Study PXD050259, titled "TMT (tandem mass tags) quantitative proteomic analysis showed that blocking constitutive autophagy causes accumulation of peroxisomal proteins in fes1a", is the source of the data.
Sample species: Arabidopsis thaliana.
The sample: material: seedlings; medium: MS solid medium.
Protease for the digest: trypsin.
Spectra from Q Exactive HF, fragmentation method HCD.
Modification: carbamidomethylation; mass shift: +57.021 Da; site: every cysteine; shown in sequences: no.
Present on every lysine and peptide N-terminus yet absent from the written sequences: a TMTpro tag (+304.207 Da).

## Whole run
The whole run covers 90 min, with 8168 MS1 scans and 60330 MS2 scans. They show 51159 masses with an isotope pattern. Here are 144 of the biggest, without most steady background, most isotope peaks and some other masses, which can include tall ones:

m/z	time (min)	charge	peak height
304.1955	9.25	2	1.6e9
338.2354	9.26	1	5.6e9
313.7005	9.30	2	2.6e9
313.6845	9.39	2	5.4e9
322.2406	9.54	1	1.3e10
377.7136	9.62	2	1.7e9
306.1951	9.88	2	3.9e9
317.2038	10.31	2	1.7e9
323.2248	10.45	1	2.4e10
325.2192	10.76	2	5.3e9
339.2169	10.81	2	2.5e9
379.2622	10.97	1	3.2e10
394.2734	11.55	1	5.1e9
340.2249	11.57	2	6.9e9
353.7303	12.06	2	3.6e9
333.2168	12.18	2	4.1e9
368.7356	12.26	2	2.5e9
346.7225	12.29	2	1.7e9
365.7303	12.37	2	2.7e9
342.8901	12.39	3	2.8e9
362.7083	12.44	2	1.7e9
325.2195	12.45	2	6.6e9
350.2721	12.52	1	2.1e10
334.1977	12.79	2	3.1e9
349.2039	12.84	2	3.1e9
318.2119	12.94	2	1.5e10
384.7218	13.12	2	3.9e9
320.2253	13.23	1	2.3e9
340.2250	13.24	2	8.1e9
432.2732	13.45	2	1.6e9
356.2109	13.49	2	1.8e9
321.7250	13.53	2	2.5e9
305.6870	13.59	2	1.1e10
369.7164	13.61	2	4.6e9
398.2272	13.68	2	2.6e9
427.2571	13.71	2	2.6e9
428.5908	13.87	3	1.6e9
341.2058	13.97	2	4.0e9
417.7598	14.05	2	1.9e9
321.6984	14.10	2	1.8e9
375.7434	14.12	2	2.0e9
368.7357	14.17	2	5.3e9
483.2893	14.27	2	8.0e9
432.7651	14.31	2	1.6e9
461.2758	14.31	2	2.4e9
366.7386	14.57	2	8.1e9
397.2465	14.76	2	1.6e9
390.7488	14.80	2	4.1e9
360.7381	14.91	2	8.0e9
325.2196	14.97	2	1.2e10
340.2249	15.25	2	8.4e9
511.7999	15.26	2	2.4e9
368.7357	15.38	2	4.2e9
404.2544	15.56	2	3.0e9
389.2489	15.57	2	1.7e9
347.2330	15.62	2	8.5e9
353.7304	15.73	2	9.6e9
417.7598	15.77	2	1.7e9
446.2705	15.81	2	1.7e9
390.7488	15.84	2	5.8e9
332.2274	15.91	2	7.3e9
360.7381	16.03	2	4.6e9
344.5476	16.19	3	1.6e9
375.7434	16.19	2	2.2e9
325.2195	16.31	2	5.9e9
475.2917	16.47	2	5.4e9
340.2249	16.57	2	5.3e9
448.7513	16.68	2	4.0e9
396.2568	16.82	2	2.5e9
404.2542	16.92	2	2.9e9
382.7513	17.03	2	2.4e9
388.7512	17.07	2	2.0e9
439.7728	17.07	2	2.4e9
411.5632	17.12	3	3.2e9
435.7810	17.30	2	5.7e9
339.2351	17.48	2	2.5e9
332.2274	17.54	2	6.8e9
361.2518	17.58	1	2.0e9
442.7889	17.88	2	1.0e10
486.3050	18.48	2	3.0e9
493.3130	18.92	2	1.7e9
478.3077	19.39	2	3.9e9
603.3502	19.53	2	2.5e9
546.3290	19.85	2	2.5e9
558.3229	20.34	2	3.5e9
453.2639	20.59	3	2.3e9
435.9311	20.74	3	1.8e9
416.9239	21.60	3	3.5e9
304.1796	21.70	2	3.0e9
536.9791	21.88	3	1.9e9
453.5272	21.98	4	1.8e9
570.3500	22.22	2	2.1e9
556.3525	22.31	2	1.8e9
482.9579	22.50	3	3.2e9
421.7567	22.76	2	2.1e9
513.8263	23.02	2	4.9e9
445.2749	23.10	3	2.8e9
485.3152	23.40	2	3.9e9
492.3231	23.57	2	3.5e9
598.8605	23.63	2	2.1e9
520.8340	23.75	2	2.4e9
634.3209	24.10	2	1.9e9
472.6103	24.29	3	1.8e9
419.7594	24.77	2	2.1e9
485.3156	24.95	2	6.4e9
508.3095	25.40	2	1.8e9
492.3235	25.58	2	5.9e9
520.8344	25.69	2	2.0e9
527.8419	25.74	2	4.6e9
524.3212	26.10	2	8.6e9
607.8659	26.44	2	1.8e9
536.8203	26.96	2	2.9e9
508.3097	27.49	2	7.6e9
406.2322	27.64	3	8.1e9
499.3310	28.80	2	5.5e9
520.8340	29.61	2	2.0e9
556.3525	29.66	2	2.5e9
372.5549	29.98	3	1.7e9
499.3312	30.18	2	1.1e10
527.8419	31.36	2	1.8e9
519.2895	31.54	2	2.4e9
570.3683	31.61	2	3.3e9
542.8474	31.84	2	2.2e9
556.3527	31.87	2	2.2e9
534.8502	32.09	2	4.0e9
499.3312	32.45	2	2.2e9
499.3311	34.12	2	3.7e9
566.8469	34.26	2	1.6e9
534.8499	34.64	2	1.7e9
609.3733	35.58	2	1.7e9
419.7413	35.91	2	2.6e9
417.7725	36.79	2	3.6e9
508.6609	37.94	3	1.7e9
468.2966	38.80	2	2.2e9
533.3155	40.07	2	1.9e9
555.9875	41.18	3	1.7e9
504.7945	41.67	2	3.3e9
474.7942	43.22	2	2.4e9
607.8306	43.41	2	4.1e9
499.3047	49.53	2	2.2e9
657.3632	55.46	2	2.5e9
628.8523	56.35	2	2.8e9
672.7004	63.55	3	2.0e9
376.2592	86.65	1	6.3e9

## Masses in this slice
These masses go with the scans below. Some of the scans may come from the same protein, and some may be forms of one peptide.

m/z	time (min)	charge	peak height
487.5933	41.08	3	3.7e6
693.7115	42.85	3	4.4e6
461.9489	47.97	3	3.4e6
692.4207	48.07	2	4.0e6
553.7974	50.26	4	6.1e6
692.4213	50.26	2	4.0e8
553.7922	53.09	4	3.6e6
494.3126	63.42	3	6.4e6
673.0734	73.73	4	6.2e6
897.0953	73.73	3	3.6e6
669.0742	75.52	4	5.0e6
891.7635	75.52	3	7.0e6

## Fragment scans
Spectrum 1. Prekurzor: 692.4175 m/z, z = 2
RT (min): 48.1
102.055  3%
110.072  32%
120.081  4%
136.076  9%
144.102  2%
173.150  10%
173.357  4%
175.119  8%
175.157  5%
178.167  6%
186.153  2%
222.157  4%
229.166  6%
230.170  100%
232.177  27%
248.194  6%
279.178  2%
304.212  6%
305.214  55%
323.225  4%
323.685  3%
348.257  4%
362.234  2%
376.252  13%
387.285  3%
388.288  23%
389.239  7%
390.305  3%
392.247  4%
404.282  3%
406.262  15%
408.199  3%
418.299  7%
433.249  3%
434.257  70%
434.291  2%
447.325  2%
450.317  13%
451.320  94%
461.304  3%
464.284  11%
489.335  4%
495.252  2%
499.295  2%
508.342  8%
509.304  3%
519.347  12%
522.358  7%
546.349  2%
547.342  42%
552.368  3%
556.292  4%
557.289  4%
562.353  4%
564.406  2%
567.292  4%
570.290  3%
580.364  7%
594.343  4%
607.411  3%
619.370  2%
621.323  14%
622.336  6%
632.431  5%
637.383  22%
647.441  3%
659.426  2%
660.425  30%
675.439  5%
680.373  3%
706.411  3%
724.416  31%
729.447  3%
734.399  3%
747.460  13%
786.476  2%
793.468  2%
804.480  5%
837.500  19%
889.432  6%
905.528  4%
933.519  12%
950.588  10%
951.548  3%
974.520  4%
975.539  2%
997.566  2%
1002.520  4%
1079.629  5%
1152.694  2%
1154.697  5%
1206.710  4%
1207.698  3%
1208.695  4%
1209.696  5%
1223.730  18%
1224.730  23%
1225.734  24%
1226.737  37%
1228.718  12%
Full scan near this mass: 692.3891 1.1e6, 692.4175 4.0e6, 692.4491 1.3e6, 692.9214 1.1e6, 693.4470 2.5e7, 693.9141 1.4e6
Top candidate: ELLSGEK
Conf.: 65%
Not ruled out: EILSGEK (confidence 25%)
I/L variants: identical fragment masses.
Ions assigned, assuming the first:
102.055  immonium E
305.214  cleaved tag
406.262  a1
434.257  b1
434.291  y1-NH3
451.320  y1
519.347  a2
547.342  b2
562.353  y2-H2O
580.364  y2
619.370  y3-H2O
632.431  a3
637.383  y3
660.425  b3
706.411  y4-H2O
724.416  y4
729.447  b4-H2O
747.460  b4
804.480  b5
837.500  y5
905.528  a6
933.519  b6
950.588  y6

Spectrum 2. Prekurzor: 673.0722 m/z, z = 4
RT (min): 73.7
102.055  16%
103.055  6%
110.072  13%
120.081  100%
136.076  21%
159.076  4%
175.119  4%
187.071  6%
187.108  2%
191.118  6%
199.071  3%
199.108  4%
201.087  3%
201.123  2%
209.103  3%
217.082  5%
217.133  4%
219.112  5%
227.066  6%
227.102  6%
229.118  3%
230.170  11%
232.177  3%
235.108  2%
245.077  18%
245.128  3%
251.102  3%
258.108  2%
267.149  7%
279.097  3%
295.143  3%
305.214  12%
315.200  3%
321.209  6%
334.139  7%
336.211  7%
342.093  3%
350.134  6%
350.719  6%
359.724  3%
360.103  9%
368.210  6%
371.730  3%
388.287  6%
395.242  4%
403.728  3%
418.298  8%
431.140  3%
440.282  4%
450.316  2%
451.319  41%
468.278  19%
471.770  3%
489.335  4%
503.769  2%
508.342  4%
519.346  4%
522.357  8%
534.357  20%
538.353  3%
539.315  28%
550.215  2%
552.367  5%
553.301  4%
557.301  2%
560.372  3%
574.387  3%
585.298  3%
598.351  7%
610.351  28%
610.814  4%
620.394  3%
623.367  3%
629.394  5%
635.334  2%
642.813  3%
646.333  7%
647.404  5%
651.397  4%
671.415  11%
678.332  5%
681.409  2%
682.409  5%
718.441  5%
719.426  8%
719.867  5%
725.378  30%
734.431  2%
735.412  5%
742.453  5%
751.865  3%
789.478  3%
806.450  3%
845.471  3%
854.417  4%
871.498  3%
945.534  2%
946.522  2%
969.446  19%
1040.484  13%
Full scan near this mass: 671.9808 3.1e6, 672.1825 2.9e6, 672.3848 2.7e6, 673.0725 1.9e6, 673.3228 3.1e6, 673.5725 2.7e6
Top candidate: YAADEDAFFADYAEAHM[Oxidation]K
Conf.: 99%
Ions assigned:
102.055  immonium E
110.072  immonium H
120.081  immonium F
136.076  immonium Y
159.076  internal AD-CO
187.071  internal AD
191.118  internal AF-CO
201.087  internal AE
209.103  internal AH
217.082  internal DE-CO
219.112  internal AF
227.066  internal DE-H2O
235.108  internal YA
245.077  internal DE
251.102  internal DY-CO
258.108  internal AAD
267.149  internal FF-CO
279.097  internal DY
295.143  internal FF
305.214  cleaved tag
334.139  internal DAF
336.211  y3-CH4SO 2+
342.093  internal DED-H2O
350.134  internal ADY
360.103  internal DED
368.210  y3 2+
371.730  y4-CH4SO 2+
403.728  y4 2+
431.140  internal ADED
440.282  a1
451.319  y1
468.278  b1
471.770  y6-CH4SO 2+
503.769  y6 2+
534.357  y2-CH4SO
539.315  b2
553.301  y7-CH4SO 2+
585.298  y7 2+
598.351  y2
610.351  b3
610.814  y8-CH4SO 2+
642.813  y8 2+
646.333  y9-CH4SO 2+
671.415  y3-CH4SO
678.332  y9 2+
719.867  y10-CH4SO 2+
725.378  b4
735.412  y3
742.453  y4-CH4SO
751.865  y10 2+
806.450  y4
854.417  b5
871.498  y5-CH4SO
969.446  b6
1040.484  b7

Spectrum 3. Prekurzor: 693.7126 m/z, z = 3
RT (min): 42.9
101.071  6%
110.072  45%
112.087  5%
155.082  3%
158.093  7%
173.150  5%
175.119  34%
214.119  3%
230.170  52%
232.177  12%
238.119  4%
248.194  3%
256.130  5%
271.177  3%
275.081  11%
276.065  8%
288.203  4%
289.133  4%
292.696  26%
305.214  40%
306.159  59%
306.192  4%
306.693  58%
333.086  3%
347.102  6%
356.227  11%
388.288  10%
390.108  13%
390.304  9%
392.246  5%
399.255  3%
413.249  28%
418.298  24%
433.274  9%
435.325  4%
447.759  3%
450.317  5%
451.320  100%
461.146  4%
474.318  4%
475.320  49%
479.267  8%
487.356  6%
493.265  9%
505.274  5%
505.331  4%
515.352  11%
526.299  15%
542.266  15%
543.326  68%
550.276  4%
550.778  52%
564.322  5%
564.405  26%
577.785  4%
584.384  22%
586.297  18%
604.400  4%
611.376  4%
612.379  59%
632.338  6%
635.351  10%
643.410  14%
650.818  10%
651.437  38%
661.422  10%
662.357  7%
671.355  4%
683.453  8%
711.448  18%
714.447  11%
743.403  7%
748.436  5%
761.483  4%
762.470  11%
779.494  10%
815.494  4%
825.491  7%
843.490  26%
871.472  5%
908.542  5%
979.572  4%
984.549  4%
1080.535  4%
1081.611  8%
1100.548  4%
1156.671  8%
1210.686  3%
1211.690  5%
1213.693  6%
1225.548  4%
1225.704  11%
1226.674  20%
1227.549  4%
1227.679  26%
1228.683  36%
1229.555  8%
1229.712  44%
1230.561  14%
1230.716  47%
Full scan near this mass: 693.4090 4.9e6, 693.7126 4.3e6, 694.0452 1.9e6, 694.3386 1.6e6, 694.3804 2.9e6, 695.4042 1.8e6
Top candidate: LGHVNCDAEQSIK
Conf.: 99%
Ions assigned:
101.071  immonium Q
110.072  immonium H
214.119  internal VN
275.081  internal NC
276.065  internal CD
305.214  cleaved tag
306.693  b3 2+
347.102  internal CDA
356.227  b4 2+
390.108  internal NCD
390.304  a1
413.249  b5 2+
418.298  b1
451.320  y1
461.146  internal NCDA
475.320  b2
493.265  b6 2+
542.266  b7-NH3 2+
550.778  b7 2+
564.405  y2
577.785  b8-NH3 2+
584.384  a3
586.297  b8 2+
612.379  b3
650.818  b9 2+
651.437  y3
683.453  a4
711.448  b4
761.483  y4-H2O
762.470  y4-NH3
779.494  y4
825.491  b5
908.542  y5
979.572  y6
1100.548  b7

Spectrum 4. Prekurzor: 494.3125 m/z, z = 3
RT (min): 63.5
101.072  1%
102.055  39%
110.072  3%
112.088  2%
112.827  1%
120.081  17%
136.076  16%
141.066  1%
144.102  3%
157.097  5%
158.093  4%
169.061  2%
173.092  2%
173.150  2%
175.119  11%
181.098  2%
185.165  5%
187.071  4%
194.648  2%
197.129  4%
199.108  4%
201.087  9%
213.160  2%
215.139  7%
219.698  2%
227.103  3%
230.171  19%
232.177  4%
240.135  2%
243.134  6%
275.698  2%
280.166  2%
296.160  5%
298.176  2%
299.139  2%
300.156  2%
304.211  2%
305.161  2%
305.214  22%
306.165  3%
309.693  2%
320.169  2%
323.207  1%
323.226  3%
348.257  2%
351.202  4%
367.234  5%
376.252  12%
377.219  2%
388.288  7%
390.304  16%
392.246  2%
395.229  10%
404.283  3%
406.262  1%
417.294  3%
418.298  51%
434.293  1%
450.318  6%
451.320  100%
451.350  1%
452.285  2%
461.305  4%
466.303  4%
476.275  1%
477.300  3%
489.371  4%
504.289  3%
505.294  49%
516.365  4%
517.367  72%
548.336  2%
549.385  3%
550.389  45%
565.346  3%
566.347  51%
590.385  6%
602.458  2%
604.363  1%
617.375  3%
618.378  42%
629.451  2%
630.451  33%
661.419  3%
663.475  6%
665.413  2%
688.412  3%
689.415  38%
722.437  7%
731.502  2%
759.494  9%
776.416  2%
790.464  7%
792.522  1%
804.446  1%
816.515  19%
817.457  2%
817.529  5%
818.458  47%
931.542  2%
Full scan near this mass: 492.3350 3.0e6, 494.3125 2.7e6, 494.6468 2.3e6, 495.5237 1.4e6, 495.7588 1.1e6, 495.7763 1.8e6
Top candidate: AEIAEIVK
Conf.: 95%
Ions assigned:
102.055  immonium E
275.698  y2 2+
305.214  cleaved tag
348.257  a1
376.252  b1
434.293  y1-NH3
451.320  y1
477.300  a2
505.294  b2
550.389  y2
590.385  a3
618.378  b3
661.419  a4
663.475  y3
689.415  b4
790.464  a5
792.522  y4
818.458  b5
931.542  b6
Likely also present: IVLEGVDK (3+, m/z 494.31): b2 517.367, y2 566.347, b3 630.451, y3 665.413, y4 722.437, b4 759.494, b5 816.515

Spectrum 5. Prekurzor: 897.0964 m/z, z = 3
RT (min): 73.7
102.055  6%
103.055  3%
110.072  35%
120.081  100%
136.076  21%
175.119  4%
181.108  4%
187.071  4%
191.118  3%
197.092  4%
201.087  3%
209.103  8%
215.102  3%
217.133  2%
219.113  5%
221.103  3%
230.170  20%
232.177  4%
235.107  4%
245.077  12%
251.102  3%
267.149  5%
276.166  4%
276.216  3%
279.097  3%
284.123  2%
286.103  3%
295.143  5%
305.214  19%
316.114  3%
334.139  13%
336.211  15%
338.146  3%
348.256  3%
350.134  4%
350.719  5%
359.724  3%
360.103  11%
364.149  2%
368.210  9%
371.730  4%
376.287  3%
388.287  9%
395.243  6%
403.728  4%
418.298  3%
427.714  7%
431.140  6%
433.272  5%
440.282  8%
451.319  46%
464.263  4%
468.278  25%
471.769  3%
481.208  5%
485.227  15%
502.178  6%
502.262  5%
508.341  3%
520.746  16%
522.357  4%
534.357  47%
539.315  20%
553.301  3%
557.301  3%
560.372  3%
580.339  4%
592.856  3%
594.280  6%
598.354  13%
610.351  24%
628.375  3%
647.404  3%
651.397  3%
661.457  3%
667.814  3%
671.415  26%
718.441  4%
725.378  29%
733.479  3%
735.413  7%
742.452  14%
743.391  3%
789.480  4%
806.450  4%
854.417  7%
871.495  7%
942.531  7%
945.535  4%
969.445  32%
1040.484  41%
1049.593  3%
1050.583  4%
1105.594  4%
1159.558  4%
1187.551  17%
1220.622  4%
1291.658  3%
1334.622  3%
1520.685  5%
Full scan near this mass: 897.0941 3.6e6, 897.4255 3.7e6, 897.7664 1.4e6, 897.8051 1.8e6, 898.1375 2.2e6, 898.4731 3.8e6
Same neutral mass as scan 2, in a different charge state and at about the same time. The peaks in common include scan 2's b6, b7, y1, y2, y3, y3 2+, y4 and y4 2+.
Top candidate: YAADEDAFFADYAEAHM[Oxidation]K
Conf.: 99%
Ions assigned:
102.055  immonium E
110.072  immonium H
120.081  immonium F
136.076  immonium Y
181.108  internal AH-CO
187.071  internal AD
191.118  internal AF-CO
201.087  internal AE
209.103  internal AH
219.113  internal AF
235.107  internal YA
245.077  internal DE
251.102  internal DY-CO
267.149  internal FF-CO
279.097  internal DY
295.143  internal FF
305.214  cleaved tag
316.114  internal ADE
334.139  internal DAF
336.211  y3-CH4SO 2+
338.146  internal EAH
350.134  internal ADY
360.103  internal DED
364.149  internal YAE
368.210  y3 2+
371.730  y4-CH4SO 2+
403.728  y4 2+
431.140  internal ADED
440.282  a1
451.319  y1
468.278  b1
481.208  internal DAFF
534.357  y2-CH4SO
539.315  b2
580.339  y2-H2O
598.354  y2
610.351  b3
671.415  y3-CH4SO
725.378  b4
735.413  y3
742.452  y4-CH4SO
806.450  y4
854.417  b5
871.495  y5-CH4SO
942.531  y6-CH4SO
969.445  b6
1040.484  b7
1105.594  y7-CH4SO
1159.558  a8
1187.551  b8
1220.622  y8-CH4SO
1291.658  y9-CH4SO
1334.622  b9
1520.685  b11

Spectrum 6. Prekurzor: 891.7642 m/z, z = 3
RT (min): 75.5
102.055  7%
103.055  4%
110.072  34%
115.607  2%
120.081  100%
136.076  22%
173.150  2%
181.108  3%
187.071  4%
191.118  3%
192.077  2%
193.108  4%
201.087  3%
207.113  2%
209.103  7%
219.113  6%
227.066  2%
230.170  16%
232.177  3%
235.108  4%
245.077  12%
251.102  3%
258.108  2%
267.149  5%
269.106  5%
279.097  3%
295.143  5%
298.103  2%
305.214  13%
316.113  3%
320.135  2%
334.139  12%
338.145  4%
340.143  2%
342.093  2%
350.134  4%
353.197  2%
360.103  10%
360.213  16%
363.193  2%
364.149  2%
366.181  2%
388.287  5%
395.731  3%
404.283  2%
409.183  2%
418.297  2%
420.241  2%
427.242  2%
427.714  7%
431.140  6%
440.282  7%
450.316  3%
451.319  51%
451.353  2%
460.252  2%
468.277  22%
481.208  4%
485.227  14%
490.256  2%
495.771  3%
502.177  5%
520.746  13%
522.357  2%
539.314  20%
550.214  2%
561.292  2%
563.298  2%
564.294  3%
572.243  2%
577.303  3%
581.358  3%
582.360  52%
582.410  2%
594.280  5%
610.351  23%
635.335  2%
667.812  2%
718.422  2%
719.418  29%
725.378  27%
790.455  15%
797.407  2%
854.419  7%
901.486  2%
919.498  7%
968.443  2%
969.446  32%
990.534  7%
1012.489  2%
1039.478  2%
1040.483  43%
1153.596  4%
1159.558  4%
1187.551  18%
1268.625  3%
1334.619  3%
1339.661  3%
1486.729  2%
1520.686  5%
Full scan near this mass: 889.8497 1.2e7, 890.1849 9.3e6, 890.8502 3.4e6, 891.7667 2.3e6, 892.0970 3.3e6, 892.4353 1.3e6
Relative to scan 2, this peptide measures about 15.99 Da lighter. Shared peaks include that scan's b1, b2, b3, b4, b5, b6, b7 and y1. Moved by the same mass, divided by the ion's charge: scan 2's y2 to 582.360, y3 to 719.418, y3 2+ to 360.213, y4 to 790.455, y4 2+ to 395.731.
Top candidate: YAADEDAFFADYAEAHMK
Conf.: 99%
Ions assigned:
102.055  immonium E
110.072  immonium H
120.081  immonium F
136.076  immonium Y
181.108  internal AH-CO
187.071  internal AD
191.118  internal AF-CO
201.087  internal AE
207.113  internal YA-CO
209.103  internal AH
219.113  internal AF
227.066  internal DE-H2O
235.108  internal YA
245.077  internal DE
251.102  internal DY-CO
258.108  internal AAD
267.149  internal FF-CO
269.106  internal HM
279.097  internal DY
295.143  internal FF
298.103  internal ADE-H2O
305.214  cleaved tag
316.113  internal ADE
320.135  internal EAH-H2O
334.139  internal DAF
338.145  internal EAH
340.143  internal AHM
342.093  internal DED-H2O
350.134  internal ADY
360.103  internal DED
360.213  y3 2+
364.149  internal YAE
366.181  internal AFF
395.731  y4 2+
409.183  internal AEAH
431.140  internal ADED
440.282  a1
451.319  y1
460.252  y5 2+
468.277  b1
481.208  internal DAFF
495.771  y6 2+
539.314  b2
577.303  y7 2+
582.360  y2
610.351  b3
719.418  y3
725.378  b4
790.455  y4
854.419  b5
901.486  y5-H2O
919.498  y5
969.446  b6
990.534  y6
1012.489  a7
1040.483  b7
1153.596  y7
1159.558  a8
1187.551  b8
1268.625  y8
1334.619  b9
1339.661  y9
1486.729  y10
1520.686  b11

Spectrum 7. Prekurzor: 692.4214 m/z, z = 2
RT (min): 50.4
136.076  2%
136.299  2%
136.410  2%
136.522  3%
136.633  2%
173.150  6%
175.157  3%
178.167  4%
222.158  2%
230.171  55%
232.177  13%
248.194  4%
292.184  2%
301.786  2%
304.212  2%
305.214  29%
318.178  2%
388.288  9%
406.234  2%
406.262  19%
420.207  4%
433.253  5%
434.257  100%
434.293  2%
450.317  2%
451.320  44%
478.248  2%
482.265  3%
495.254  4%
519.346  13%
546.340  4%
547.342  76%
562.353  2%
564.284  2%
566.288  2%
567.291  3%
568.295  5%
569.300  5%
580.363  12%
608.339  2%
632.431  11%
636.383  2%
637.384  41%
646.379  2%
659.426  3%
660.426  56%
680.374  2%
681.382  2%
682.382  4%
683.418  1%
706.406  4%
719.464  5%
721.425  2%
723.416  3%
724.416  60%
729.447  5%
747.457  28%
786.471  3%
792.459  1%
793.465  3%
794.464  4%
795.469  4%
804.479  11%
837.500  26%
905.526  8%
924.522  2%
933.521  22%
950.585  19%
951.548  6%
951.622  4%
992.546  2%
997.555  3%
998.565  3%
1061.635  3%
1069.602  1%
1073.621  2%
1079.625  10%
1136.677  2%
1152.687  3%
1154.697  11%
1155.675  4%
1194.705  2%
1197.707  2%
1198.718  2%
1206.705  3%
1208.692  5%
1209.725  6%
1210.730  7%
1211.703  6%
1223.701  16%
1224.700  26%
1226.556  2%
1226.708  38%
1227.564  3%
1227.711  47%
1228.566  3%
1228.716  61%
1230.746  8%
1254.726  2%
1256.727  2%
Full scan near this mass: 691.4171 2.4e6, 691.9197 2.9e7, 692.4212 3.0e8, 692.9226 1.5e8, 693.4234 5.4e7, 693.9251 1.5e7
Top candidate: ELLSGEK
Conf.: 65%
Not ruled out: EILSGEK (confidence 25%)
I/L variants: identical fragment masses.
Ions assigned, assuming the first:
305.214  cleaved tag
406.262  a1
434.257  b1
434.293  y1-NH3
451.320  y1
519.346  a2
547.342  b2
562.353  y2-H2O
580.363  y2
632.431  a3
637.384  y3
660.426  b3
683.418  prec-H2O 2+
706.406  y4-H2O
719.464  a4
724.416  y4
729.447  b4-H2O
747.457  b4
786.471  b5-H2O
804.479  b5
837.500  y5
905.526  a6
933.521  b6
950.585  y6

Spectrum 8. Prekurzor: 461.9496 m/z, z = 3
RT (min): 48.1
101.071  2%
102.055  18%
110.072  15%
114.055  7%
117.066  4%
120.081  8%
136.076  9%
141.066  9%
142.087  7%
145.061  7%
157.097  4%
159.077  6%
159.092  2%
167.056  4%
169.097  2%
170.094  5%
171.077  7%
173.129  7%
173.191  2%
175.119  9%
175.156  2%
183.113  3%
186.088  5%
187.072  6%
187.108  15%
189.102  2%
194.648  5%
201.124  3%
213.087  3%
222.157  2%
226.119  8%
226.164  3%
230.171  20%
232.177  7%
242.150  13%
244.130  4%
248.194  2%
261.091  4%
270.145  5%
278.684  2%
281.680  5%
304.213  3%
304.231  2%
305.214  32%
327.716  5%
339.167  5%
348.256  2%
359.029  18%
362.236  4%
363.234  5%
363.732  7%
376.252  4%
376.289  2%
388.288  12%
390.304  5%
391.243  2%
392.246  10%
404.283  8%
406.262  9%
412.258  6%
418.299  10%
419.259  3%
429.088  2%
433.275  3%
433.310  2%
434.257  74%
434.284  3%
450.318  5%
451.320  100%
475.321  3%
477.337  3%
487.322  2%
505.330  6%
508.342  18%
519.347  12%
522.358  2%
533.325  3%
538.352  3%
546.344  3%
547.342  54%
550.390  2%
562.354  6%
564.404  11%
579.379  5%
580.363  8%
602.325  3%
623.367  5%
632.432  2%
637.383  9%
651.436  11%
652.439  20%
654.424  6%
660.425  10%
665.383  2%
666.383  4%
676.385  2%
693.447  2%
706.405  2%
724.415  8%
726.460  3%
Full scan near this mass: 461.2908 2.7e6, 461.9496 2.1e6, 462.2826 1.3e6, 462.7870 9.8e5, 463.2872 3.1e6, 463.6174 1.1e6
Top candidate: ELLSGEK
Conf.: 65%
Not ruled out: EILSGEK (confidence 25%)
I/L variants: identical fragment masses.
Ions assigned, assuming the first:
102.055  immonium E
226.164  y1 2+
281.680  y2-H2O 2+
305.214  cleaved tag
406.262  a1
433.310  y1-H2O
434.257  b1
451.320  y1
519.347  a2
547.342  b2
562.354  y2-H2O
580.363  y2
632.432  a3
637.383  y3
660.425  b3
706.405  y4-H2O
724.415  y4

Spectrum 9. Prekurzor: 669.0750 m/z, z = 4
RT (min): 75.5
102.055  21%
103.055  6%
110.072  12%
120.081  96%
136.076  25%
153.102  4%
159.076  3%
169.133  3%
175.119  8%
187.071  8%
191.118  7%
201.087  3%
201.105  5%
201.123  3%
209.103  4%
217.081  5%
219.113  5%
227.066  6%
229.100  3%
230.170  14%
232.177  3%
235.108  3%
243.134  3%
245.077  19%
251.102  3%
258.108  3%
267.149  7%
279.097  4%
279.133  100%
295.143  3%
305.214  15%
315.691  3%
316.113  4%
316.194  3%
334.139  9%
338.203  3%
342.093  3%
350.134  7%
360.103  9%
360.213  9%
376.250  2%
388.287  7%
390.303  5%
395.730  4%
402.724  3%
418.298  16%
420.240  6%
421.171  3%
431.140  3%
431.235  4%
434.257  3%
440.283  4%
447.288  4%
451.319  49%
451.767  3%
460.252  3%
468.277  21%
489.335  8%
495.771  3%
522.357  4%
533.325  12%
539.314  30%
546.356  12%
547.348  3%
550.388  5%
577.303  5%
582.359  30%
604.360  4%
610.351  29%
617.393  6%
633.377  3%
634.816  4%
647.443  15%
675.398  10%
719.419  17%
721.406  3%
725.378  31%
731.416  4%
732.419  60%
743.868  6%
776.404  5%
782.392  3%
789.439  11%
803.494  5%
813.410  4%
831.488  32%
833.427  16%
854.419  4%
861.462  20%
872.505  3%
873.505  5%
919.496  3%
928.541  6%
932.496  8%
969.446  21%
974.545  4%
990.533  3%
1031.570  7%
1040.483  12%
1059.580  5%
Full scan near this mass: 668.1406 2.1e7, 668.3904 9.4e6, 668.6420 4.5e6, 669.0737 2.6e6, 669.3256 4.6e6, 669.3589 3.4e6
Same neutral mass as scan 6, in a different charge state and at about the same time. Recurring here: scan 6's y3, y3 2+, y4 2+, y5, y5 2+, y6, y6 2+ and y7 2+.
Top candidate: YAADEDAFFADYAEAHMK
Conf.: 99%
Ions assigned:
102.055  immonium E
110.072  immonium H
120.081  immonium F
136.076  immonium Y
258.108  internal AAD
305.214  cleaved tag
316.113  internal ADE
334.139  internal DAF
342.093  internal DED-H2O
350.134  internal ADY
360.103  internal DED
360.213  y3 2+
395.730  y4 2+
421.171  internal ADYA
431.140  internal ADED
440.283  a1
451.319  y1
460.252  y5 2+
468.277  b1
495.771  y6 2+
539.314  b2
577.303  y7 2+
582.359  y2
610.351  b3
634.816  y8 2+
719.419  y3
725.378  b4
743.868  y10 2+
854.419  b5
919.496  y5
969.446  b6
990.533  y6
1040.483  b7
Likely also present: ELGANLEVDIPVK (3+, m/z 669.07): y2 550.388, b3 604.360, y3 647.443, b4 675.398, b5 789.439, b7 1031.570

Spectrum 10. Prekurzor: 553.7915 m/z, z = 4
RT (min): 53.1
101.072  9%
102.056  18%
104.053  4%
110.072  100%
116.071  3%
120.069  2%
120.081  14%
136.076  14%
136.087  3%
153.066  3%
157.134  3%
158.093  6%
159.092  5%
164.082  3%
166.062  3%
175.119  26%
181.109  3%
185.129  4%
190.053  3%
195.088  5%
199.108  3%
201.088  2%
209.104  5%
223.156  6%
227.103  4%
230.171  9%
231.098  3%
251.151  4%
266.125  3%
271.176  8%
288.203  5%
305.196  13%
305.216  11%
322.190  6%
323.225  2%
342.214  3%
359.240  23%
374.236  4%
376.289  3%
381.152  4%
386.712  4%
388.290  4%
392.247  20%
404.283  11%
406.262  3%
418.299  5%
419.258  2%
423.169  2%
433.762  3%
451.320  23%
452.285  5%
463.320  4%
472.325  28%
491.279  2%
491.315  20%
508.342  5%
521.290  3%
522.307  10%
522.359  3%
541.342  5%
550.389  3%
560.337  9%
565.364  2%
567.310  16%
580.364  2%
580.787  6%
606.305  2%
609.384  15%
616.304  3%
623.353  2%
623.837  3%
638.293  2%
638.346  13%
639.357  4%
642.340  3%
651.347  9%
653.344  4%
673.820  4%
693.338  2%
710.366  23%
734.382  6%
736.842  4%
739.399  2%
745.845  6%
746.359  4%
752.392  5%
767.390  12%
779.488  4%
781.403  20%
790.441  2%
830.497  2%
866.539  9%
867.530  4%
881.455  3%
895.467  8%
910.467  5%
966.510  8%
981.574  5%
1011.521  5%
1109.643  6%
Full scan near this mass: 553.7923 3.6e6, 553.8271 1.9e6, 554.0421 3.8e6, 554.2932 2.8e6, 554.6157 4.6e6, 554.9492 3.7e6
Top candidate: FDAEQAHGAN[Deamidated]SGIHIALR
Conf.: 99%
Ions assigned:
101.072  immonium Q
102.056  immonium E
110.072  immonium H
120.081  immonium F
157.134  internal IA-CO
158.093  y1-NH3
175.119  y1
181.109  internal AH-CO
185.129  internal IA
195.088  internal HG
201.088  internal AE
209.104  internal AH
223.156  internal IH-CO
251.151  internal IH
266.125  internal AHG
271.176  y2-NH3
288.203  y2
305.196  y5 2+
305.216  cleaved tag
322.190  internal HIA
342.214  y3-NH3
359.240  y3
381.152  internal HGAN[Deamidated]
433.762  y8 2+
452.285  b1
472.325  y4
491.279  y9 2+
567.310  b2
580.787  b8 2+
609.384  y5
616.304  b9 2+
623.837  y12 2+
638.346  b3
673.820  b10 2+
736.842  b12-H2O 2+
739.399  a4
745.845  b12 2+
767.390  b4
779.488  y7

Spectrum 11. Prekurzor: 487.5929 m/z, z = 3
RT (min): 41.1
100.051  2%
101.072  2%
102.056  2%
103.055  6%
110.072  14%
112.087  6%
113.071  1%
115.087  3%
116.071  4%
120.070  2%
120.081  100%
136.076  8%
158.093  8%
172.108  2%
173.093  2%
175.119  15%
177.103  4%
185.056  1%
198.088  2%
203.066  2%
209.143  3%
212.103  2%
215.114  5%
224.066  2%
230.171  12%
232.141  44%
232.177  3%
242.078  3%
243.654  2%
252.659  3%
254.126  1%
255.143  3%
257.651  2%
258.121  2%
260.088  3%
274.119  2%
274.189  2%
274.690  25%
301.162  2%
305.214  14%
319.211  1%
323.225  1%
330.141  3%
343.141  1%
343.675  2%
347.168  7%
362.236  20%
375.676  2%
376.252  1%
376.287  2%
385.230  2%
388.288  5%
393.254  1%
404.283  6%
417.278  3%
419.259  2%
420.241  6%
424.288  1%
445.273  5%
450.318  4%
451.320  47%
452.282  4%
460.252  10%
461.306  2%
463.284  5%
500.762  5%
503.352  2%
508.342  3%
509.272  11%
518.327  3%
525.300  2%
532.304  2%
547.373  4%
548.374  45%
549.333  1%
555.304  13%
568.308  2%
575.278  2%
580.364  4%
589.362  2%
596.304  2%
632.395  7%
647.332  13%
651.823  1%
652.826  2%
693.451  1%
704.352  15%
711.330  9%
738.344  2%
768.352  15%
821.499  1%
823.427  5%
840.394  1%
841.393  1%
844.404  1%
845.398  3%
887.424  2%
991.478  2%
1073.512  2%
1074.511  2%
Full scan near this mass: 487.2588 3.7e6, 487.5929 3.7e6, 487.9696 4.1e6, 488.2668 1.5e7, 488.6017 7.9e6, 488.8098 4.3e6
Top candidate: unknown

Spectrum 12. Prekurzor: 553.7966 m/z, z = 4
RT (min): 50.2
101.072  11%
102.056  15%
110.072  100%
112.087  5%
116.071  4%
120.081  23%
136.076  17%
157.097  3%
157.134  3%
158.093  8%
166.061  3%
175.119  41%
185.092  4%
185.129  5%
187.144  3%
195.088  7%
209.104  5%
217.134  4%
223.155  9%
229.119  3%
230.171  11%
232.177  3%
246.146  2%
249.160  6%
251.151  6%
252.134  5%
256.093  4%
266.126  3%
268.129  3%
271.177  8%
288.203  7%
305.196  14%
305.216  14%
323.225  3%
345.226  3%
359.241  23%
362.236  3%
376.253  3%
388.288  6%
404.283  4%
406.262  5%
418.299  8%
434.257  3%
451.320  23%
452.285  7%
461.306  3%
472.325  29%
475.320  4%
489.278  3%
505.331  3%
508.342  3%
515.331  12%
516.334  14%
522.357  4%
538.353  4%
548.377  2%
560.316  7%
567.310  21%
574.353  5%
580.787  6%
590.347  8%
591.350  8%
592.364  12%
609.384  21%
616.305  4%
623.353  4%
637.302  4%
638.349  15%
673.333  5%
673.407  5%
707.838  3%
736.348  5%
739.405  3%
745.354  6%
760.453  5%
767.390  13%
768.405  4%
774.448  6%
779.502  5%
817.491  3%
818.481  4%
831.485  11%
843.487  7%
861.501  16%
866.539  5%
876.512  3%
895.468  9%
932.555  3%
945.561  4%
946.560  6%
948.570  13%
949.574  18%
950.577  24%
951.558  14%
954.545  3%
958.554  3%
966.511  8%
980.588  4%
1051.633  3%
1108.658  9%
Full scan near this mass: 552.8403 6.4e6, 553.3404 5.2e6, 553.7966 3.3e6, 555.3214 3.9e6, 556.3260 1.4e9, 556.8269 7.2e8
Top candidate: FDAEQAHGANSGIHIALR at M+1
Conf.: 99%
Ions assigned:
101.072  immonium Q
102.056  immonium E
110.072  immonium H
112.087  immonium R-NH3
120.081  immonium F
157.134  internal IA-CO
158.093  y1-NH3
175.119  y1
185.129  internal IA
195.088  internal HG
209.104  internal AH
223.155  internal IH-CO
251.151  internal IH
266.126  internal AHG
271.177  y2-NH3
288.203  y2
305.196  y5 2+
305.216  cleaved tag
359.241  y3
452.285  b1
472.325  y4
567.310  b2
580.787  b8 2+
609.384  y5
616.305  b9 2+
638.349  b3
673.333  b10 2+
707.838  b11-H2O 2+
736.348  b12-H2O 2+
745.354  b12 2+
767.390  b4

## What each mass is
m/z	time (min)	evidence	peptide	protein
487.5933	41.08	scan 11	unassigned	-
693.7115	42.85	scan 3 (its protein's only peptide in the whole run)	LGHVNCDAEQSIK	PDIL2-2 (rests on one peptide)
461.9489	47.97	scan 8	ELLSGEK (I or L uncertain)	APX1 (or a close relative)
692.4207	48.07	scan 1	ELLSGEK (I or L uncertain)	APX1 (or a close relative)
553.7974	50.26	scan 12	FDAEQAHGANSGIHIALR at M+1	APX1
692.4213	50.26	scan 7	ELLSGEK (I or L uncertain)	APX1 (or a close relative)
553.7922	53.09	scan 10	FDAEQAHGAN[Deamidated]SGIHIALR	APX1
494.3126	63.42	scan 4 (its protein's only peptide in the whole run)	AEIAEIVK	hypothetical protein (A0A7G2F1J9) (rests on one peptide)
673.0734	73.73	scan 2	YAADEDAFFADYAEAHM[Oxidation]K	APX1
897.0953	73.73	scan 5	YAADEDAFFADYAEAHM[Oxidation]K	APX1
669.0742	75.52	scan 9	YAADEDAFFADYAEAHMK	APX1
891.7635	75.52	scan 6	YAADEDAFFADYAEAHMK	APX1

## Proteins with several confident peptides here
- Scans 1, 2, 5, 6, 7, 8, 9, 10 and 12: 3 peptides of L-ascorbate peroxidase 1, cytosolic (APX1, Q05431). These scans cover residues 62-79, 193-199 and 224-241 of its 250 residues. 1 of the peptides could also come from a close relative.